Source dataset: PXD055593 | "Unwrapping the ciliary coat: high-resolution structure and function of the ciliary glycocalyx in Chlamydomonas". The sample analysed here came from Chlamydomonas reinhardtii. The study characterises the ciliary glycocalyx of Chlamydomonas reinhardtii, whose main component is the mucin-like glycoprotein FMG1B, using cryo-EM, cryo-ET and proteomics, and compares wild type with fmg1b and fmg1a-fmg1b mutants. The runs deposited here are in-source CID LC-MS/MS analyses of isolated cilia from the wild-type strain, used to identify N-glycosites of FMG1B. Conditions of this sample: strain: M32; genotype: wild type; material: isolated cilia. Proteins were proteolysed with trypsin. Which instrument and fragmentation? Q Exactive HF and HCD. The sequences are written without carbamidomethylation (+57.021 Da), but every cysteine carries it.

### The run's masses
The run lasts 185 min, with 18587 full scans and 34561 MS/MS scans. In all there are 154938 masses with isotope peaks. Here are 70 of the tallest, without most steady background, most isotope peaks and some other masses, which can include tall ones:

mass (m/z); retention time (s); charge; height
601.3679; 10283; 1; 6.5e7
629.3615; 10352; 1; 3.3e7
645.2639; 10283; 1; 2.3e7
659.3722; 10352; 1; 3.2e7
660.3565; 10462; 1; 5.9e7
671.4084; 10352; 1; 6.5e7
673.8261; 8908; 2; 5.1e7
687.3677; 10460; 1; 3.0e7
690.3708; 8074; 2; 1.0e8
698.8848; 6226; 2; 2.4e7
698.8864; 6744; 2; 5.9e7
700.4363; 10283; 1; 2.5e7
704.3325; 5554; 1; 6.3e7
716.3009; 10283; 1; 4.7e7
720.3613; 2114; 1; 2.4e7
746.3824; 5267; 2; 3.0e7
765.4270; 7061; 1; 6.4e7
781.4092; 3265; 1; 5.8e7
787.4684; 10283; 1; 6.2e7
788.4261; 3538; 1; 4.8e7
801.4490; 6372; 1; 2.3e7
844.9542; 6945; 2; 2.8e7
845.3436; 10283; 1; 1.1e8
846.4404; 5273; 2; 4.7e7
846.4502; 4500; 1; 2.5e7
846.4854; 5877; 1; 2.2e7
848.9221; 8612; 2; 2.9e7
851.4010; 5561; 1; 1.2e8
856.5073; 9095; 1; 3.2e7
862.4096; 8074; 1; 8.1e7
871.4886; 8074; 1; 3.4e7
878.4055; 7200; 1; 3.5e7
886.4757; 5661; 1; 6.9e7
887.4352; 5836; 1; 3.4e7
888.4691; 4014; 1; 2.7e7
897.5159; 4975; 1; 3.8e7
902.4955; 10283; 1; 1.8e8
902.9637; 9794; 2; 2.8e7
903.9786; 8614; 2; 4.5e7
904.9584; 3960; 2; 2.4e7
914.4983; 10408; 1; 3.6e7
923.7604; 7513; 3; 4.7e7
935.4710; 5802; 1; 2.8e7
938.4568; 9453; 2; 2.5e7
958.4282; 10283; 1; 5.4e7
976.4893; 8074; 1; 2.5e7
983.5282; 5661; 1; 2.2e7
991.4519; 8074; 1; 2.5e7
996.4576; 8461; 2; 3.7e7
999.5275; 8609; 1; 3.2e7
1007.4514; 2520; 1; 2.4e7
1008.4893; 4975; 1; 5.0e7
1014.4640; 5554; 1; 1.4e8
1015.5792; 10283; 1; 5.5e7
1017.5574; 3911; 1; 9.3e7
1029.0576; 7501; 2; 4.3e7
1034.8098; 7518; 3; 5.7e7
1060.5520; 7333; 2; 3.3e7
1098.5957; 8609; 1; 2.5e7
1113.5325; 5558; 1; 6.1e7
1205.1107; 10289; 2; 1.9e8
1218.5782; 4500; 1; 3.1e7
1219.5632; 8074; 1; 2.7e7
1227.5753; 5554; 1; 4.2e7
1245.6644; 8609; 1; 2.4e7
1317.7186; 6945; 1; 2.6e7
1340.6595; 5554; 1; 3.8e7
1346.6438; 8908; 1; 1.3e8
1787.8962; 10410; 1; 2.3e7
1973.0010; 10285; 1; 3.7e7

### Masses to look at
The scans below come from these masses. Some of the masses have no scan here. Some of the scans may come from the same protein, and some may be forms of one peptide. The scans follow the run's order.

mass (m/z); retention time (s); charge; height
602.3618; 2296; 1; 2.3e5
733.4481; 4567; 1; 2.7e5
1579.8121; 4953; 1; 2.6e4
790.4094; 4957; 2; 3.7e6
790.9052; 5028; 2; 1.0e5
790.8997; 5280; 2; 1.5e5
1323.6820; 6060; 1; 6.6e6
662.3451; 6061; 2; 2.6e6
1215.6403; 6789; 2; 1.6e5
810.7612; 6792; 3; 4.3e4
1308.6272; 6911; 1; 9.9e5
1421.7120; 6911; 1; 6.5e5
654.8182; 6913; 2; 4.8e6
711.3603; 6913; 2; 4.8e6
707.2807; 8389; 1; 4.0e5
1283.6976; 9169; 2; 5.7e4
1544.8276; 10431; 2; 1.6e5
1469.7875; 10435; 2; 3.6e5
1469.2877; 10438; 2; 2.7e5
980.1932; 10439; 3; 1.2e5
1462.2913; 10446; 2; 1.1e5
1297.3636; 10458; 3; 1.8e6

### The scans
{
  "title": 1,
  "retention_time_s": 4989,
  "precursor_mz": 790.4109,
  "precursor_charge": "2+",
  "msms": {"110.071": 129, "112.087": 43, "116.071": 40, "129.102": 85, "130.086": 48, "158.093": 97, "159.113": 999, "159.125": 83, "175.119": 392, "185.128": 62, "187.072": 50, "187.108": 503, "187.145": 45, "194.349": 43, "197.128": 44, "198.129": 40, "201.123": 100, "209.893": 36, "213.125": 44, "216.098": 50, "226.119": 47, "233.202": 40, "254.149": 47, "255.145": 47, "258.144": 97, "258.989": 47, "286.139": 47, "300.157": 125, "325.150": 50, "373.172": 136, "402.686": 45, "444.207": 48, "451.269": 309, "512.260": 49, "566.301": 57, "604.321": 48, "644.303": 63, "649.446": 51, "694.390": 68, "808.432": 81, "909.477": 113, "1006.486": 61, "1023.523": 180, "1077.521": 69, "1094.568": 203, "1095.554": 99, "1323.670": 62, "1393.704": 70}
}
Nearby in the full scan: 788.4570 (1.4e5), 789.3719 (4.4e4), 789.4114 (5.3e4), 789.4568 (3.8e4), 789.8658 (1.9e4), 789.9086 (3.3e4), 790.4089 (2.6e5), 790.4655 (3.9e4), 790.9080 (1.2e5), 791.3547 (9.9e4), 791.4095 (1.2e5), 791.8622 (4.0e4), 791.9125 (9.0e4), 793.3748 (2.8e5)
Matched peaks:
y1 +R: 175.119
y3 +YL: 451.269
y4 +D: 566.301
y5 +K: 694.390
y6 +N: 808.432
y7 +T: 909.477
y8 +N: 1023.523
y8++: 512.260
y9 +A: 1094.568
y10++ +L: 604.321
y12 +AD: 1393.704
b2 +SV: 187.108
b3 +A: 258.144
b4 +D: 373.172
y1-NH3: 158.093
y8-NH3: 1006.486
y9-NH3: 1077.521
a2: 159.113
int. LA: 185.128
int. AD: 187.072
int. NT: 216.098
int. VAD: 286.139
int. ADL: 300.157
imm R-NH3: 112.087
Sequences that fit: {"SVADLANTNKDYLR": "99%"}
Source protein: Uncharacterized protein (CHLRE_09g392867v5, A0A2K3DCH9)

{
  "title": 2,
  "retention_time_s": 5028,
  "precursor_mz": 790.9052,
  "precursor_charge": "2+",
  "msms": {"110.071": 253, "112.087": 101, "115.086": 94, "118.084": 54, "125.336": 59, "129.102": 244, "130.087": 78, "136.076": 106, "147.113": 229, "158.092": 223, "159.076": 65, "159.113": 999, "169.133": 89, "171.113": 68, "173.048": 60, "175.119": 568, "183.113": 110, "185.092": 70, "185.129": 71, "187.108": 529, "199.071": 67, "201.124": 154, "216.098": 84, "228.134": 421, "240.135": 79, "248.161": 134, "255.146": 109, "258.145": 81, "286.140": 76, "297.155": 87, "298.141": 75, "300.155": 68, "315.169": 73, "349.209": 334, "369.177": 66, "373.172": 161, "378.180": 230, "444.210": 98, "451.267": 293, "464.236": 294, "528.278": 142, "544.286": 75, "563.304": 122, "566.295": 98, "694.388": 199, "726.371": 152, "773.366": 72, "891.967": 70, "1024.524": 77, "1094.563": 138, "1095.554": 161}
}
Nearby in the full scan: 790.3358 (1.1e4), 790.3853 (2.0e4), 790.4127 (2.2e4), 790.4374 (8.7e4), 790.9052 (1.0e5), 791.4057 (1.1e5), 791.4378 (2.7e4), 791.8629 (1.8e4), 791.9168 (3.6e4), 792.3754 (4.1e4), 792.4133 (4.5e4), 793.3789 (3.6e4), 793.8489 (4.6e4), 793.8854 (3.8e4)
Matched peaks:
y1 +R: 175.119
y3 +YL: 451.267
y4 +D: 566.295
y5 +K: 694.388
y9: 1095.554
b2 +SV: 187.108
b3 +A: 258.145
b4 +D: 373.172
y1-NH3: 158.092
b3-H2O: 240.135
a2: 159.113
int. VA: 171.113
int. LA: 185.129
int. NT: 216.098
int. VAD: 286.140
int. ADL: 300.155
imm R-NH3: 112.087
imm Y: 136.076
Sequences that fit: {"SVADLANTN(deam)KDYLR": "50%", "SVADLAN(deam)TNKDYLR": "45%"}
Source protein: Uncharacterized protein (CHLRE_09g392867v5, A0A2K3DCH9)

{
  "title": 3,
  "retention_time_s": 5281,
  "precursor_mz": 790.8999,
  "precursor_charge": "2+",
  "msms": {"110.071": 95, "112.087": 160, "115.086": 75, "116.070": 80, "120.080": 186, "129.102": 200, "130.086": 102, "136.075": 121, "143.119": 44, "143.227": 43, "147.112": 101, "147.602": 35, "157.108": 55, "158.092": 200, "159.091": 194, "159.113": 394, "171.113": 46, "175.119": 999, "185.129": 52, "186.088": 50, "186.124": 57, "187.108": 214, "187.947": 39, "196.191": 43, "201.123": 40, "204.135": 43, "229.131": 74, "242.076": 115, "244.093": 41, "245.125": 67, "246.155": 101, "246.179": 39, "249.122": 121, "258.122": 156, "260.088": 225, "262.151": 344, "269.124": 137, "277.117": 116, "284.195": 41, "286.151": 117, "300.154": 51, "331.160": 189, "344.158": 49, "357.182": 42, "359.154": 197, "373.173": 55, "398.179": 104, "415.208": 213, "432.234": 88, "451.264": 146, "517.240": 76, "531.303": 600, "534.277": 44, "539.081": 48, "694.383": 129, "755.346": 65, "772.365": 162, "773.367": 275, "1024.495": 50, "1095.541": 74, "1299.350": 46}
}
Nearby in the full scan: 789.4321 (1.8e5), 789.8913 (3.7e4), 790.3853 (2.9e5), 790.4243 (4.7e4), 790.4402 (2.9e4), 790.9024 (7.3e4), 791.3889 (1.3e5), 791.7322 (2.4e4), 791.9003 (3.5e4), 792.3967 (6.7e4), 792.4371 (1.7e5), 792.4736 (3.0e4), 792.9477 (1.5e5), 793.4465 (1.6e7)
Against scan 1, the neutral mass is about 0.98 Da heavier. Shared peaks include that scan's b2, b4, y1, y3 and y5. Shifted by that mass: scan 1's y8 to 1024.495, y9 to 1095.541.
Matched peaks:
y1 +R: 175.119
y3 +YL: 451.264
y5 +KD: 694.383
y8 +NTN(deam): 1024.495
y9 +A: 1095.541
b2 +SV: 187.108
b4 +AD: 373.173
y1-H2O: 157.108
y1-NH3: 158.092
b8-NH3: 755.346
a2: 159.113
int. ADL: 300.154
int. N(deam)KD: 359.154
imm R-NH3: 112.087
imm Y: 136.075
Sequences that fit: {"SVADLANTN(deam)KDYLR": "65%", "SVADLAN(deam)TNKDYLR": "30%"}
Source protein: Uncharacterized protein (CHLRE_09g392867v5, A0A2K3DCH9)

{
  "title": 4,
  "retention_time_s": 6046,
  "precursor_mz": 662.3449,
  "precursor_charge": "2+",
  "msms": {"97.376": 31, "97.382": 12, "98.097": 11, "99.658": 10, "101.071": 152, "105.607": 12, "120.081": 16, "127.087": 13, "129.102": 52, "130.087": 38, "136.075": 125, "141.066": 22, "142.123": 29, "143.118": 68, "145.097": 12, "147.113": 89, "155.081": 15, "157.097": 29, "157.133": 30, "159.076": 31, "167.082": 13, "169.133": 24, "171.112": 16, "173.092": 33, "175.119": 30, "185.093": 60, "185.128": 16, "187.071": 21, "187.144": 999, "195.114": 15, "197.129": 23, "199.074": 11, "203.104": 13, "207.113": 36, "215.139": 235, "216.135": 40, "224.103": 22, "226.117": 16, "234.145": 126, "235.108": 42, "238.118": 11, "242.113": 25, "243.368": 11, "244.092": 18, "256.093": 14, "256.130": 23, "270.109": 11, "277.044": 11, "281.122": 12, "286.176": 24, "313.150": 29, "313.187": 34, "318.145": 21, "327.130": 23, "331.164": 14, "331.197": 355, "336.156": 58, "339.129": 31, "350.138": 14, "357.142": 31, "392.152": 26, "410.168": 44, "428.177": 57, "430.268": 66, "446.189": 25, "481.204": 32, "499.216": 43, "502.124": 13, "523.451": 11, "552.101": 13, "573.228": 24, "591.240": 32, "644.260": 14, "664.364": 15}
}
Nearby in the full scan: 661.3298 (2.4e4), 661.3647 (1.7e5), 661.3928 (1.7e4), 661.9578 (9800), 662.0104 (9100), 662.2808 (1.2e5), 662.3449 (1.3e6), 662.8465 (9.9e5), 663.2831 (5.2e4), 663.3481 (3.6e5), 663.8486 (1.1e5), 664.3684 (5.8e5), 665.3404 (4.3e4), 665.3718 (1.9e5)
Matched peaks:
y1 +K: 147.113
y2 +S: 234.145
y3 +P: 331.197
y4 +V: 430.268
y6 +AY: 664.364
b2 +TL: 215.139
b3 +A: 286.176
y1-H2O: 129.102
y1-NH3: 130.087
y2-H2O: 216.135
y3-H2O: 313.187
b2-H2O: 197.129
a2: 187.144
int. GT-H2O: 141.066
int. TA-CO: 145.097
int. TA-H2O: 155.081
int. PS-CO: 157.097
int. LA-CO: 157.133
int. GT: 159.076
int. PS-H2O: 167.082
int. TA: 173.092
int. PS: 185.093
int. LA: 185.128
int. AD: 187.071
int. TT: 203.104
int. AY-CO: 207.113
int. AY: 235.108
int. ADG: 244.092
int. TAY-H2O: 318.145
int. TAY: 336.156
imm Y: 136.075
Sequences that fit: {"TLADGTTAYVPSK": "99%"}
Source protein: Uncharacterized protein (CHLRE_09g392867v5, A0A2K3DCH9)

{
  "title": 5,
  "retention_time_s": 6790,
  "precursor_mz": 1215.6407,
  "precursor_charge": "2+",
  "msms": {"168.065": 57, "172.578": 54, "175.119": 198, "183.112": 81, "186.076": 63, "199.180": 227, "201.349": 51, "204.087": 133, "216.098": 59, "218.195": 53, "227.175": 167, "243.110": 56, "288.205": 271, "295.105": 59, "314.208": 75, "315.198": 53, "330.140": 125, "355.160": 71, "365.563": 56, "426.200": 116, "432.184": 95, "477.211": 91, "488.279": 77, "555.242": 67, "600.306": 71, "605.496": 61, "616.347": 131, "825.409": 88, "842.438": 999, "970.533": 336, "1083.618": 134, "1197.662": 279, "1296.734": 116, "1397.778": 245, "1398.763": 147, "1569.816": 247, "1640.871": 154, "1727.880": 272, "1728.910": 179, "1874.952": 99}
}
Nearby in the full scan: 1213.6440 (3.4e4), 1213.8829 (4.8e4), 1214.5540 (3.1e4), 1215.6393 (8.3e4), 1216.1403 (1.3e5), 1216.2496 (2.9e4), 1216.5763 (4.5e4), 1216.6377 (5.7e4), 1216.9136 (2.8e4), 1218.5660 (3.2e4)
Matched peaks:
y1 +R: 175.119
y2 +L: 288.205
y4 +AE: 488.279
y5 +Q: 616.347
y7 +PE: 842.438
y8 +K: 970.533
y9 +I: 1083.618
y10 +N: 1197.662
y11 +V: 1296.734
y12 +T: 1397.778
y14 +GD: 1569.816
y15 +A: 1640.871
y16 +S: 1727.880
y17 +F: 1874.952
b2 +LL: 227.175
b3 +S: 314.208
y7-NH3: 825.409
a2: 199.180
int. SAG: 216.098
int. AGN: 243.110
int. SAGN: 330.140
int. PEQ: 355.160
int. PEQA: 426.200
int. PEQAE: 555.242
Sequences that fit: {"LLSAGNFSAGDTVNIKPEQAELR": "99%"}
Source protein: Uncharacterized protein (CHLRE_09g392867v5, A0A2K3DCH9)

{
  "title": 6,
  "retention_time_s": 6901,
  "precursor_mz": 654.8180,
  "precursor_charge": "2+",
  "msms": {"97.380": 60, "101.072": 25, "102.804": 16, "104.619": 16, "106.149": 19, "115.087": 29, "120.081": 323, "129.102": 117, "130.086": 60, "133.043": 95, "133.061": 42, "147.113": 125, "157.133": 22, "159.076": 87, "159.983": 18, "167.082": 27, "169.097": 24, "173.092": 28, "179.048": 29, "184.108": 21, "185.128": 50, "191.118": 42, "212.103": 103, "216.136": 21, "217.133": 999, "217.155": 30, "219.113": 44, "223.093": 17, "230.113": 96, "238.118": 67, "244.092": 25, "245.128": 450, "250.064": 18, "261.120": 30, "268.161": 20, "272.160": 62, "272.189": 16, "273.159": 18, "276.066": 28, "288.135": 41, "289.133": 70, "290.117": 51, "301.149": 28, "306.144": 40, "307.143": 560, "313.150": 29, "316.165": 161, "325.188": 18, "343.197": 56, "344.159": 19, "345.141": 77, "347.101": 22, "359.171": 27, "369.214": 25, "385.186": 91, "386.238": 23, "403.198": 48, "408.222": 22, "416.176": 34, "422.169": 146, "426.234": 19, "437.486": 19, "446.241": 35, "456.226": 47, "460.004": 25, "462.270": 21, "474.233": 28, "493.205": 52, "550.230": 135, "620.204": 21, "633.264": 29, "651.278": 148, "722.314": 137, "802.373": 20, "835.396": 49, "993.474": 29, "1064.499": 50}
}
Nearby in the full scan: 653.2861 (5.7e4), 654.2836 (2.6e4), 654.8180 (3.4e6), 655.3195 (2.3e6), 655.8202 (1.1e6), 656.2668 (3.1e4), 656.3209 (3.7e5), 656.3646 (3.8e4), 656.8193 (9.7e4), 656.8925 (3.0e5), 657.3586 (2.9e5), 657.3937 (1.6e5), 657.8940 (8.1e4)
Matched peaks:
y1 +K: 147.113
y2 +C: 307.143
y3 +D: 422.169
y4 +A: 493.205
y5 +G: 550.230
y6 +T: 651.278
y7 +A: 722.314
y8 +L: 835.396
y10 +SA: 993.474
y11 +A: 1064.499
b2 +PF: 245.128
b3 +A: 316.165
b4 +S: 403.198
b5 +A: 474.233
y1-H2O: 129.102
y1-NH3: 130.086
y2-H2O: 289.133
y2-NH3: 290.117
y6-H2O: 633.264
b4-H2O: 385.186
b5-H2O: 456.226
a2: 217.133
a5: 446.241
int. AL-CO: 157.133
int. AS: 159.076
int. AT: 173.092
int. AL: 185.128
int. FA-CO: 191.118
int. ASA-H2O: 212.103
int. FA: 219.113
int. ASA: 230.113
int. GAD: 244.092
int. SAL: 272.160
int. DC: 276.066
int. FAS-H2O: 288.135
int. ATGA: 301.149
int. FAS: 306.144
int. ASAL: 343.197
int. TGAD: 345.141
int. ADC: 347.101
imm F: 120.081
imm C(cam): 133.043
Sequences that fit: {"PFASALATGADCK": "99%"}
Source protein: Uncharacterized protein (CHLRE_09g392867v5, A0A2K3DCH9)

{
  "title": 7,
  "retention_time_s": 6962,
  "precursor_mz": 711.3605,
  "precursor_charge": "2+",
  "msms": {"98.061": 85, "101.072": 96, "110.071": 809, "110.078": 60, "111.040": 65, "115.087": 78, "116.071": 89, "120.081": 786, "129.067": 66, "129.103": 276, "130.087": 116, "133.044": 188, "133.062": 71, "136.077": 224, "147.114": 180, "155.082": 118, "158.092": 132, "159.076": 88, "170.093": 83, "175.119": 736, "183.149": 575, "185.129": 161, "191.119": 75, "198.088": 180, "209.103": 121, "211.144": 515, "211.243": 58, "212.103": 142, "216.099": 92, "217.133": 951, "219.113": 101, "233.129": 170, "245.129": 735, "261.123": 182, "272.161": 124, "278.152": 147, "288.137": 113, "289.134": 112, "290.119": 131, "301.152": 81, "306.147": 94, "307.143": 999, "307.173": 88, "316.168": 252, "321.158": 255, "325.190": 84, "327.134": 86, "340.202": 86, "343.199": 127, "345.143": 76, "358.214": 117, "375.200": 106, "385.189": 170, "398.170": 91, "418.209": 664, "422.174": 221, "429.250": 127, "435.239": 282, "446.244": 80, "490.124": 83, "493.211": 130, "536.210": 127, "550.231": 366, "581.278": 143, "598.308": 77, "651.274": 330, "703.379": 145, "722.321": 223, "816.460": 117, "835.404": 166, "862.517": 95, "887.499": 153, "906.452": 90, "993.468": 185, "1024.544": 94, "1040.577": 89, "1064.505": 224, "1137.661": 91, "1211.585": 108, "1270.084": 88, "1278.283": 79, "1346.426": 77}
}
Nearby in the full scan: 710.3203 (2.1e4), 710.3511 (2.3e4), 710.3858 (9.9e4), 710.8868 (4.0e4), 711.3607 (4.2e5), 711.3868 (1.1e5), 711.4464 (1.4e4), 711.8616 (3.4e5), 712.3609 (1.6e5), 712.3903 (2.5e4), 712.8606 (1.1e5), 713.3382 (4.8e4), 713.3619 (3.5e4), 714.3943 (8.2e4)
Against scan 6, the neutral mass is about 113.09 Da heavier. The two peak together, so the shorter may have broken off the longer in the ion source. Shared peaks include scan 6's y3, y4, y5, y6, y7, y8, y10 and y11. Shifted by that mass: that scan's b2 to 358.214 (b3 here), b3 to 429.250 (b4 here).
Matched peaks:
y1 +K: 147.114
y2 +C: 307.143
y3 +D: 422.174
y4 +A: 493.211
y5 +G: 550.231
y6 +T: 651.274
y7 +A: 722.321
y8 +L: 835.404
y8++: 418.209
y9 +A: 906.452
y10 +S: 993.468
y11 +A: 1064.505
y12 +F: 1211.585
b2 +LP: 211.144
b3 +F: 358.214
b4 +A: 429.250
y1-H2O: 129.103
y1-NH3: 130.087
y2-H2O: 289.134
y2-NH3: 290.119
b3-H2O: 340.202
a2: 183.149
int. SAL: 272.161
int. FAS-H2O: 288.137
int. ATGA: 301.152
int. FAS: 306.147
int. PFA: 316.168
int. ASAL: 343.199
int. TGAD: 345.143
imm F: 120.081
imm C(cam): 133.044
Sequences that fit: {"LPFASALATGADCK": "99%"}
Source protein: Uncharacterized protein (CHLRE_09g392867v5, A0A2K3DCH9)

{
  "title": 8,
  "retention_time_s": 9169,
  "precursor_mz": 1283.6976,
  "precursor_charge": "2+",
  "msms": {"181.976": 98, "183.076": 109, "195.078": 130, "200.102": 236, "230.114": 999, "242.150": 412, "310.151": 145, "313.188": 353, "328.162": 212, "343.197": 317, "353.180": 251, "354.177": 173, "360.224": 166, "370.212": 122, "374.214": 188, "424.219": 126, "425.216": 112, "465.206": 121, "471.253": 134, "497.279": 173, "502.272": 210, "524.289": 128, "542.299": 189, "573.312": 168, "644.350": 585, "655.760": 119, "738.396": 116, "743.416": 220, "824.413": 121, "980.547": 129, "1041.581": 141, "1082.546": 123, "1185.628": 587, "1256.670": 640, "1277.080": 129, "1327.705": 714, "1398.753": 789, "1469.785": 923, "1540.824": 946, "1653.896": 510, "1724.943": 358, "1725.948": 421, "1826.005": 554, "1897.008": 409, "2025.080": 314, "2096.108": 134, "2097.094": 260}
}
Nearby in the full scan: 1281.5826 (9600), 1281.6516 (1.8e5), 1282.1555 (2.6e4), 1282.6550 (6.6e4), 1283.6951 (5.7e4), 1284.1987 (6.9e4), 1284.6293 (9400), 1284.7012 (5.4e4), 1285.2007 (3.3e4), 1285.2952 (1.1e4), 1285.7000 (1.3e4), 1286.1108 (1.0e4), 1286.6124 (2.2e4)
Matched peaks:
y3 +QAR: 374.214
y4 +Q: 502.272
y5 +A: 573.312
y6 +A: 644.350
y7 +V: 743.416
y10 +NAL: 1041.581
y12 +GS: 1185.628
y13 +A: 1256.670
y14 +A: 1327.705
y15 +A: 1398.753
y16 +A: 1469.785
y17 +A: 1540.824
y18 +L: 1653.896
y19 +A: 1724.943
y20 +T: 1826.005
y21 +A: 1897.008
y22 +Q: 2025.080
y23 +A: 2096.108
b2 +TQ: 230.114
b3 +L: 343.197
b4 +Q: 471.253
b5 +A: 542.299
b5-H2O: 524.289
b8-H2O: 824.413
int. QA: 200.102
int. QL: 242.150
int. LQA: 313.188
int. QAQ: 328.162
y19 13C: 1725.948
y23 13C: 2097.094
Sequences that fit: {"TQLQAQATALAAAAAGSNALVAAQQAR": "99%"}
Source protein: Uncharacterized protein (CHLRE_09g392867v5, A0A2K3DCH9)

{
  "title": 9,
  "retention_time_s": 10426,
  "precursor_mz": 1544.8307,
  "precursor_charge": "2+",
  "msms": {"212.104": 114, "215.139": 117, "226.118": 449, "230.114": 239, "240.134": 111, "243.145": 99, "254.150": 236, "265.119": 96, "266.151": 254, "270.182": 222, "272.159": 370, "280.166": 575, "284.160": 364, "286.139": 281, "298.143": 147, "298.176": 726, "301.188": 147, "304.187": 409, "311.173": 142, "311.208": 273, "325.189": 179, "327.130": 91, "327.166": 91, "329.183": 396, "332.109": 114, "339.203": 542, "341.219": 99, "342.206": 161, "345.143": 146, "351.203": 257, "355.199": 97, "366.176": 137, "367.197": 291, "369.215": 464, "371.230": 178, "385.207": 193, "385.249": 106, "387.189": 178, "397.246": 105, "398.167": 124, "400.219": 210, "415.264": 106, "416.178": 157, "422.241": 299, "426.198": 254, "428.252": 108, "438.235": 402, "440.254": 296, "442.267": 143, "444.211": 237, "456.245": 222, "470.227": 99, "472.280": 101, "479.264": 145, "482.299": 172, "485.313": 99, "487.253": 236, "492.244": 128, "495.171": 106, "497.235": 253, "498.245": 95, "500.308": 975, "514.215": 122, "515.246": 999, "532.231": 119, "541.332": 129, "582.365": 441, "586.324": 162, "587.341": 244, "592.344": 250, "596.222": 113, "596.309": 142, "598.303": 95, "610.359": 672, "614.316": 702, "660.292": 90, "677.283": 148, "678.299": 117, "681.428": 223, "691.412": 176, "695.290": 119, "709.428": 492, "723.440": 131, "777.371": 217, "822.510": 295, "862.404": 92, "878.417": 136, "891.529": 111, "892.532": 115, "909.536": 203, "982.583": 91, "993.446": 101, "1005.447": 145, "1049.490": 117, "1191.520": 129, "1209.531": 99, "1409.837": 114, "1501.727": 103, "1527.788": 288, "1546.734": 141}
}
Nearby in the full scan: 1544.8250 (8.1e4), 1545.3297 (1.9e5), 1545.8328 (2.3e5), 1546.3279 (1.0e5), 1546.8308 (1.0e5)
Matched peaks:
y3 +TAL: 304.187
y5 +PV: 500.308
y6 +S: 587.341
b3 +DAV: 286.139
b4 +T: 387.189
b5 +G: 444.211
b6 +A: 515.246
b7 +V: 614.316
b8 +Y: 777.371
b9 +T: 878.417
b10 +D: 993.446
b12 +DT: 1209.531
y4-H2O: 385.249
y5-H2O: 482.299
b5-H2O: 426.198
b6-H2O: 497.235
b7-H2O: 596.309
b12-H2O: 1191.520
a6: 487.253
a7: 586.324
int. TGA-H2O: 212.104
int. PAG: 226.118
int. TGA: 230.114
int. AVT-H2O: 254.150
int. SPV-H2O: 266.151
int. GLV: 270.182
int. AVT: 272.159
int. LSP-H2O: 280.166
int. SPV: 284.160
int. LSP: 298.176
int. AVTG: 329.183
int. TDD: 332.109
int. LPAG: 339.203
int. PVTA: 369.215
int. TGLV: 371.230
int. SPVT: 385.207
int. VLSP: 397.246
int. PAGLT: 440.254
int. YTDD: 495.171
Sequences that fit: {"DAVTGAVYTDDTVASTLPAGLTGLVLSPVTAL": "90%"}
Source protein: Uncharacterized protein (CHLRE_09g392867v5, A0A2K3DCH9)

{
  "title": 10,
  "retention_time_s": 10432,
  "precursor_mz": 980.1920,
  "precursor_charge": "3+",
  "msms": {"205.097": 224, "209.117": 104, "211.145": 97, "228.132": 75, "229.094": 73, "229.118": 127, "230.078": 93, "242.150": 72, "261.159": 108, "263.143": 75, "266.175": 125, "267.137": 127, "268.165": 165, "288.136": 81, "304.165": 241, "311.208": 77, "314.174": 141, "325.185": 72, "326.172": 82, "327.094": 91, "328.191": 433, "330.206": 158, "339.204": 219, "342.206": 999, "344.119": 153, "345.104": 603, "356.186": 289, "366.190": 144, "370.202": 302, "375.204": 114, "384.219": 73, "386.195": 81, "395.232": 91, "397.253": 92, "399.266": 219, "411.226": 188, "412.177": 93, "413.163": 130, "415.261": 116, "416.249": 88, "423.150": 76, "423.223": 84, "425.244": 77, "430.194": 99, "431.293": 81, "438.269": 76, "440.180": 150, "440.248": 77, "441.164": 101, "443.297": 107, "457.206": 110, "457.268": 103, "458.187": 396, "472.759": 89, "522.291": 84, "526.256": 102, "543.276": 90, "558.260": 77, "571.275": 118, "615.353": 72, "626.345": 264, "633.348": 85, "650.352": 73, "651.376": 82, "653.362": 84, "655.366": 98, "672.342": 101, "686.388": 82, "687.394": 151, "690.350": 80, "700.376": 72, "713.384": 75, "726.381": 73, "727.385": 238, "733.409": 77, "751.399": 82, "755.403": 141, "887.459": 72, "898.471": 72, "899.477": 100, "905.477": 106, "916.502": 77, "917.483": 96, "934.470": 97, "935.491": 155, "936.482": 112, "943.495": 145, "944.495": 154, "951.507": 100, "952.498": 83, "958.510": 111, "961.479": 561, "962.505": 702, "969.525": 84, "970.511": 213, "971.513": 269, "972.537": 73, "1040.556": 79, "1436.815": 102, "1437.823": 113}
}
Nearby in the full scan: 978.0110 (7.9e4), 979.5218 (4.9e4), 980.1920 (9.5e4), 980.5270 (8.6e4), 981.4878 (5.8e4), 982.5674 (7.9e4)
Matched peaks:
y3 +YTK: 411.226
y4 +M(ox): 558.260
y7 +NLL: 898.471
y9 +AA: 1040.556
b2 +GF: 205.097
b3 +V: 304.165
b4 +A: 375.204
y8-H2O: 951.507
b7-H2O: 700.376
y7 13C: 899.477
Sequences that fit: {"GFVALETPAVAVLNVEGMVAANLLM(ox)YTK as its M+1 isotope": "60%", "GFVALETPAVAVLN(deam)VEGMVAANLLM(ox)YTK": "10%"}
Source protein: Uncharacterized protein (CHLRE_09g392867v5, A0A2K3DCH9), if the peptide is right

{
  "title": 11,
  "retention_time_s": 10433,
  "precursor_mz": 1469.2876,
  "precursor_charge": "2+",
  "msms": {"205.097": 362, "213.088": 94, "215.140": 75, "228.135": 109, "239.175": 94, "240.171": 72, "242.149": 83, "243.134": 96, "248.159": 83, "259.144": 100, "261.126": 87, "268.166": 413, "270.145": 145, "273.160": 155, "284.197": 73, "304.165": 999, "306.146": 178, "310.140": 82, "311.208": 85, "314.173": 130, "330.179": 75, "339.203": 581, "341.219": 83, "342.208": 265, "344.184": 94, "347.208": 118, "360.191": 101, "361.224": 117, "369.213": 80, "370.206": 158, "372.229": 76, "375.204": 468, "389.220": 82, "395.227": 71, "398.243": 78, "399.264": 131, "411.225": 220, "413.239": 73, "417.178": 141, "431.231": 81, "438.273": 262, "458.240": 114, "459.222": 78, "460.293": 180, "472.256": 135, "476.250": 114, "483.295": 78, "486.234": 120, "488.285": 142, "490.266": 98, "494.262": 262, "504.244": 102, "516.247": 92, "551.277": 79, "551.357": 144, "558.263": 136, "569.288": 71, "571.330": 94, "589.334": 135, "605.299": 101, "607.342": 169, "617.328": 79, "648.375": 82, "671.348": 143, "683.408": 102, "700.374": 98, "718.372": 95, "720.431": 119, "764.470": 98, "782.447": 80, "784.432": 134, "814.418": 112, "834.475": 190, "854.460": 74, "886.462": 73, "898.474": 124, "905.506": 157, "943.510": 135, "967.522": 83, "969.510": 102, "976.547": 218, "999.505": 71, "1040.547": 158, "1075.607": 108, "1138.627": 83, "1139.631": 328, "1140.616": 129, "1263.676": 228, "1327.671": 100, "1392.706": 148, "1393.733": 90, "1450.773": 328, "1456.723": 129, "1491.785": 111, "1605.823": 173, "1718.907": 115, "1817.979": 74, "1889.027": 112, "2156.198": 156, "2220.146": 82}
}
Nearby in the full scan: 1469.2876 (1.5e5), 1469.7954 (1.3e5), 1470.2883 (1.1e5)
Matched peaks:
y2 +TK: 248.159
y3 +Y: 411.225
y4 +M(ox): 558.263
y5 +L: 671.348
y6 +L: 784.432
y7 +N: 898.474
y8 +A: 969.510
y9 +A: 1040.547
y10 +V: 1139.631
y12 +GM: 1327.671
y13 +E: 1456.723
y21: 2220.146
b2 +GF: 205.097
b3 +V: 304.165
b4 +A: 375.204
b5 +L: 488.285
b6 +E: 617.328
b7 +T: 718.372
b9 +PA: 886.462
y4-CH4SO: 494.262
y5-CH4SO: 607.342
y6-CH4SO: 720.431
y7-CH4SO: 834.475
y8-CH4SO: 905.506
y9-CH4SO: 976.547
y12-CH4SO: 1263.676
y14-CH4SO: 1491.785
y15-CH4SO: 1605.823
y16-CH4SO: 1718.907
y17-CH4SO: 1817.979
y18-CH4SO: 1889.027
b7-H2O: 700.374
b10-H2O: 967.522
a4: 347.208
a5: 460.293
a6: 589.334
int. AVA: 242.149
int. PAV: 268.166
int. TPA: 270.145
int. VAL: 284.197
int. ALE: 314.173
int. PAVA: 339.203
int. NLL: 341.219
int. LET: 344.184
int. TPAV: 369.213
int. AVLN: 398.243
int. VALE: 413.239
int. VEGM: 417.178
int. PAVAV: 438.273
int. PAVAVL: 551.357
Sequences that fit: {"GFVALETPAVAVLNVEGMVAANLLM(ox)YTK": "99%"}
Source protein: Uncharacterized protein (CHLRE_09g392867v5, A0A2K3DCH9)

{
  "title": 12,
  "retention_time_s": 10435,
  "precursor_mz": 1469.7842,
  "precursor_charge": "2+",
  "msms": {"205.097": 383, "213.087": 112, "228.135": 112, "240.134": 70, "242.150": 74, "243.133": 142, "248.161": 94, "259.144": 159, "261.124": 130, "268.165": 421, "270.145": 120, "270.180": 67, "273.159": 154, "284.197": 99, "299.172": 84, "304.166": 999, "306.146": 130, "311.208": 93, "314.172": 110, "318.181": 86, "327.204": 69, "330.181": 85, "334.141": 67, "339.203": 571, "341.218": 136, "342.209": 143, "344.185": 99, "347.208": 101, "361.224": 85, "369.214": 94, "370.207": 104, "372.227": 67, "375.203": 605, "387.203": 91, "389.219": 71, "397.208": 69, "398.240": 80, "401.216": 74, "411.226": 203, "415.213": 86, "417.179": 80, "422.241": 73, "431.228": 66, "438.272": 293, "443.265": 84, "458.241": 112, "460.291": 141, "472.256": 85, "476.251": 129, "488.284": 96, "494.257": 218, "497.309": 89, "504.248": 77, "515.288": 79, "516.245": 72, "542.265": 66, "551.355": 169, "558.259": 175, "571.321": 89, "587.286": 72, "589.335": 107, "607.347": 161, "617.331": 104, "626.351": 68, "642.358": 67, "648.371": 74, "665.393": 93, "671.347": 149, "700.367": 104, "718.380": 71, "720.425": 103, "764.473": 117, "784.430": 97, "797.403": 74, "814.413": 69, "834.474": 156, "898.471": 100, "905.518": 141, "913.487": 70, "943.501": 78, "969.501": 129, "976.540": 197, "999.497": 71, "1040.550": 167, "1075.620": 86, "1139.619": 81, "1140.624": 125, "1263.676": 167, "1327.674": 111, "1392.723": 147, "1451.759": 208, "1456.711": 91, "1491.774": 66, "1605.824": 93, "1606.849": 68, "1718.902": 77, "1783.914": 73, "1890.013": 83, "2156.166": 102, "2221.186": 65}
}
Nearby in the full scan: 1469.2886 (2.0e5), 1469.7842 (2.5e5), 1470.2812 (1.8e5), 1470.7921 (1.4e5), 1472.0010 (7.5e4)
Relative to scan 11, this peptide measures about 0.99 Da heavier. Shared peaks include that scan's y5, y6, y7, y8, y9, y10, y12 and y13. Shifted by that mass: that scan's y21 to 2221.186.
Matched peaks:
y2 +TK: 248.161
y3 +Y: 411.226
y4 +M(ox): 558.259
y5 +L: 671.347
y6 +L: 784.430
y7 +N: 898.471
y8 +A: 969.501
y9 +A: 1040.550
y10 +V: 1139.619
y12 +GM: 1327.674
y13 +E: 1456.711
y16 +LN(deam)V: 1783.914
y21: 2221.186
b2 +GF: 205.097
b3 +V: 304.166
b4 +A: 375.203
b5 +L: 488.284
b6 +E: 617.331
b7 +T: 718.380
y5-CH4SO: 607.347
y7-CH4SO: 834.474
y10-CH4SO: 1075.620
y12-CH4SO: 1263.676
y13-CH4SO: 1392.723
y18-CH4SO: 1890.013
b7-H2O: 700.367
a4: 347.208
a5: 460.291
a6: 589.335
int. AVA: 242.150
int. PAV: 268.165
int. TPA: 270.145
int. VAV: 270.180
int. VAL: 284.197
int. ANL: 299.172
int. ALE: 314.172
int. FVA: 318.181
int. PAVA: 339.203
int. NLL: 341.218
int. LET: 344.185
int. TPAV: 369.214
int. AANL: 370.207
int. VEGM: 417.179
int. PAVAV: 438.272
int. PAVAVL: 551.355
Sequences that fit: {"GFVALETPAVAVLN(deam)VEGMVAANLLM(ox)YTK": "65%", "GFVALETPAVAVLNVEGMVAANLLM(ox)YTK as its M+1 isotope": "20%"}
Source protein: Uncharacterized protein (CHLRE_09g392867v5, A0A2K3DCH9)

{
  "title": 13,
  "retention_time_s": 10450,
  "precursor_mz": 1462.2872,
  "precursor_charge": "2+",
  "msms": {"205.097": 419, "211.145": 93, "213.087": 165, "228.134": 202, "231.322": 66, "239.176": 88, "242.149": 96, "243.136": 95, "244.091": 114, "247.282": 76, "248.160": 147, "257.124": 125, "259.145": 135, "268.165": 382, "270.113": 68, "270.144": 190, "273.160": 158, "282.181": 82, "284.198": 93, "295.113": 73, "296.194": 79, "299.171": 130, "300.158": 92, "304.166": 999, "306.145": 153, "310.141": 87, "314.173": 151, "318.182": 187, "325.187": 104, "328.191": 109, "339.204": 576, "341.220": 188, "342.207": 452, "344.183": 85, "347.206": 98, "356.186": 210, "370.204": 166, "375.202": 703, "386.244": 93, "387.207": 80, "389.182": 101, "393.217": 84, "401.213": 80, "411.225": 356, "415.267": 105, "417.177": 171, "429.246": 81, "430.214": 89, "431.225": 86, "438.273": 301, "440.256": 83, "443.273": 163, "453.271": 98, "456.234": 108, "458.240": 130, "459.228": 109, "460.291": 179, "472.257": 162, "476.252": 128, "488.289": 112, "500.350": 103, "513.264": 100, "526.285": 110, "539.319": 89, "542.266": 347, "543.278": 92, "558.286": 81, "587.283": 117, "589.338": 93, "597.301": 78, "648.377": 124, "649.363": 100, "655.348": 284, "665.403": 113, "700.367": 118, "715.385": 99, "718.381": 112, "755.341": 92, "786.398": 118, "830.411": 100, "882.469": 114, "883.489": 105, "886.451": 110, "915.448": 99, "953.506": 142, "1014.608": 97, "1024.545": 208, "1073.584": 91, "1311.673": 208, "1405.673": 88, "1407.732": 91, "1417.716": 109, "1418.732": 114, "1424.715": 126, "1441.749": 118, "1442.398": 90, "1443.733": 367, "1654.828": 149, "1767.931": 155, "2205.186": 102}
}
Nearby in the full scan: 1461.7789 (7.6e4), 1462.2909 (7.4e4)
Matched peaks:
y2 +TK: 248.160
y3 +Y: 411.225
y4 +M: 542.266
y5 +L: 655.348
y7 +NL: 882.469
y8 +A: 953.506
y9 +A: 1024.545
y12 +GMV: 1311.673
y15 +N(deam)VE: 1654.828
y16 +L: 1767.931
y21: 2205.186
b2 +GF: 205.097
b3 +V: 304.166
b4 +A: 375.202
b5 +L: 488.289
b7 +ET: 718.381
b9 +PA: 886.451
y3-H2O: 393.217
b7-H2O: 700.367
a4: 347.206
a5: 460.291
int. AVA: 242.149
int. AAN: 257.124
int. PAV: 268.165
int. TPA: 270.144
int. VAL: 284.198
int. ANL: 299.171
int. ALE: 314.173
int. FVA: 318.182
int. PAVA: 339.204
int. NLL: 341.220
int. LET: 344.183
int. VEGM: 417.177
int. PAVAV: 438.273
int. NLLM: 472.257
Sequences that fit: {"GFVALETPAVAVLN(deam)VEGMVAANLLMYTK as its M+1 isotope": "85%"}
Source protein: Uncharacterized protein (CHLRE_09g392867v5, A0A2K3DCH9)

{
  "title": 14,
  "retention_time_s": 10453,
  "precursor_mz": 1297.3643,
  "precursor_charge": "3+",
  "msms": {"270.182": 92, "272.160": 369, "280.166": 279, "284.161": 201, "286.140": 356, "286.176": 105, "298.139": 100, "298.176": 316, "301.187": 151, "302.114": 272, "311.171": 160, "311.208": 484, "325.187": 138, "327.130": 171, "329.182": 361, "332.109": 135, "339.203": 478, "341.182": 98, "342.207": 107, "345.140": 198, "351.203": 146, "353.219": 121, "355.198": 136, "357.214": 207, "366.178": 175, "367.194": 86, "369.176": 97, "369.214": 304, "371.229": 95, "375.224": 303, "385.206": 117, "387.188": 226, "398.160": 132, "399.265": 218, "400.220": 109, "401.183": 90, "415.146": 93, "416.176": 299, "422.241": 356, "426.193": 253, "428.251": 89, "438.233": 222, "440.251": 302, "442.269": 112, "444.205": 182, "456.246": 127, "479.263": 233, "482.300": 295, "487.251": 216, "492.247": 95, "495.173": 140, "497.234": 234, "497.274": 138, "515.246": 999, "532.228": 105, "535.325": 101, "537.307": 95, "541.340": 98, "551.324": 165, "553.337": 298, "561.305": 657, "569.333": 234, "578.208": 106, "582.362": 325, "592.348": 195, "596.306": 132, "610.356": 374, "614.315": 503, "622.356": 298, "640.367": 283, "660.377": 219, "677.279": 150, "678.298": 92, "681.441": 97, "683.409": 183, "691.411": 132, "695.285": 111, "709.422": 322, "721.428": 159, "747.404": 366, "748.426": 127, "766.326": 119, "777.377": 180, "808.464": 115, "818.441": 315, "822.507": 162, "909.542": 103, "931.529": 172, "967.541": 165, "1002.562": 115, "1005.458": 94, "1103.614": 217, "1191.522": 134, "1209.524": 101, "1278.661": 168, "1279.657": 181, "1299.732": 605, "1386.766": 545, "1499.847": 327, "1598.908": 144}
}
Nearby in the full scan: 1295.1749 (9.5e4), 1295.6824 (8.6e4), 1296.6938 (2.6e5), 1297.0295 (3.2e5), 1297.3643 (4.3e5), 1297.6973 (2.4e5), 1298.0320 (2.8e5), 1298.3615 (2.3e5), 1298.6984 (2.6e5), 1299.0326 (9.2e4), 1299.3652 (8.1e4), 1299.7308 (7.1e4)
Matched peaks:
y3 +DLK: 375.224
y4 +W: 561.305
y5 +V: 660.377
y6 +S: 747.404
y7 +A: 818.441
y8 +L: 931.529
y9 +A: 1002.562
y10 +T: 1103.614
y12 +PV: 1299.732
y13 +S: 1386.766
y14 +L: 1499.847
y15 +V: 1598.908
b3 +DAV: 286.140
b4 +T: 387.188
b5 +G: 444.205
b6 +A: 515.246
b7 +V: 614.315
b8 +Y: 777.377
b12: 1209.524
y3-H2O: 357.214
b4-H2O: 369.176
b6-H2O: 497.234
b7-H2O: 596.306
b12-H2O: 1191.522
a6: 487.251
int. GLV: 270.182
int. AVT: 272.160
int. LSP-H2O: 280.166
int. SPV: 284.161
int. TAL: 286.176
int. LSP: 298.176
int. AVTG: 329.182
int. TDD: 332.109
int. LPAG: 339.203
int. PVTA: 369.214
int. TGLV: 371.229
int. SPVT: 385.206
int. VWD: 401.183
int. PAGLT: 440.251
int. PVTAL: 482.300
int. YTDD: 495.173
int. PAGLTG: 497.274
int. PVTALA: 553.337
Sequences that fit: {"DAVTGAVYTDDTVASTLPAGLTGLVLSPVTALASVWDLK as its M+2 isotope": "99%"}
Source protein: Uncharacterized protein (CHLRE_09g392867v5, A0A2K3DCH9)

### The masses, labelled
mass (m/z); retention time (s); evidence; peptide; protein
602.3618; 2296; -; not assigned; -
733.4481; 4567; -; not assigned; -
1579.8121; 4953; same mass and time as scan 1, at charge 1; SVADLANTNKDYLR; Uncharacterized protein (A0A2K3DCH9)
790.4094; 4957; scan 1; SVADLANTNKDYLR; Uncharacterized protein (A0A2K3DCH9)
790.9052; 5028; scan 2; SVADLANTN(deam)KDYLR (site uncertain); Uncharacterized protein (A0A2K3DCH9)
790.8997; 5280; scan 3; SVADLANTN(deam)KDYLR (site uncertain); Uncharacterized protein (A0A2K3DCH9)
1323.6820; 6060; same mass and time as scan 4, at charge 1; TLADGTTAYVPSK; Uncharacterized protein (A0A2K3DCH9)
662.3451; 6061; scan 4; TLADGTTAYVPSK; Uncharacterized protein (A0A2K3DCH9)
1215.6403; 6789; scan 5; LLSAGNFSAGDTVNIKPEQAELR; Uncharacterized protein (A0A2K3DCH9)
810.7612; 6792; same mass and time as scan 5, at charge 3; LLSAGNFSAGDTVNIKPEQAELR; Uncharacterized protein (A0A2K3DCH9)
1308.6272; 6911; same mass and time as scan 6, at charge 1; PFASALATGADCK; Uncharacterized protein (A0A2K3DCH9)
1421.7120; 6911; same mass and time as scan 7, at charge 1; LPFASALATGADCK; Uncharacterized protein (A0A2K3DCH9)
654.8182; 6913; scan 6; PFASALATGADCK; Uncharacterized protein (A0A2K3DCH9)
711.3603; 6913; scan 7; LPFASALATGADCK; Uncharacterized protein (A0A2K3DCH9)
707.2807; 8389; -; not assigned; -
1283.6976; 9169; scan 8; TQLQAQATALAAAAAGSNALVAAQQAR; Uncharacterized protein (A0A2K3DCH9)
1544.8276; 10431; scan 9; DAVTGAVYTDDTVASTLPAGLTGLVLSPVTAL; Uncharacterized protein (A0A2K3DCH9)
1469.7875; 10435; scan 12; GFVALETPAVAVLN(deam)VEGMVAANLLM(ox)YTK (uncertain); Uncharacterized protein (A0A2K3DCH9)
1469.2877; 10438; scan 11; GFVALETPAVAVLNVEGMVAANLLM(ox)YTK; Uncharacterized protein (A0A2K3DCH9)
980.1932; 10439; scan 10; GFVALETPAVAVLNVEGMVAANLLM(ox)YTK as its M+1 isotope (uncertain); Uncharacterized protein (A0A2K3DCH9), if the peptide is right
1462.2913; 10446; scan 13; GFVALETPAVAVLN(deam)VEGMVAANLLMYTK as its M+1 isotope; Uncharacterized protein (A0A2K3DCH9)
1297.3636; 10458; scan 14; DAVTGAVYTDDTVASTLPAGLTGLVLSPVTALASVWDLK as its M+2 isotope; Uncharacterized protein (A0A2K3DCH9)

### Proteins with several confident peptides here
- Scans 1, 2, 3, 4, 5, 6, 7, 8, 9, 11, 12, 13 and 14: 9 peptides of Uncharacterized protein (CHLRE_09g392867v5, A0A2K3DCH9). These scans cover residues 3721-3743, 3782-3795, 3847-3859, 4045-4097, 4123-4150 and 4228-4254 of its 4389 residues. Scan 10 may belong here too.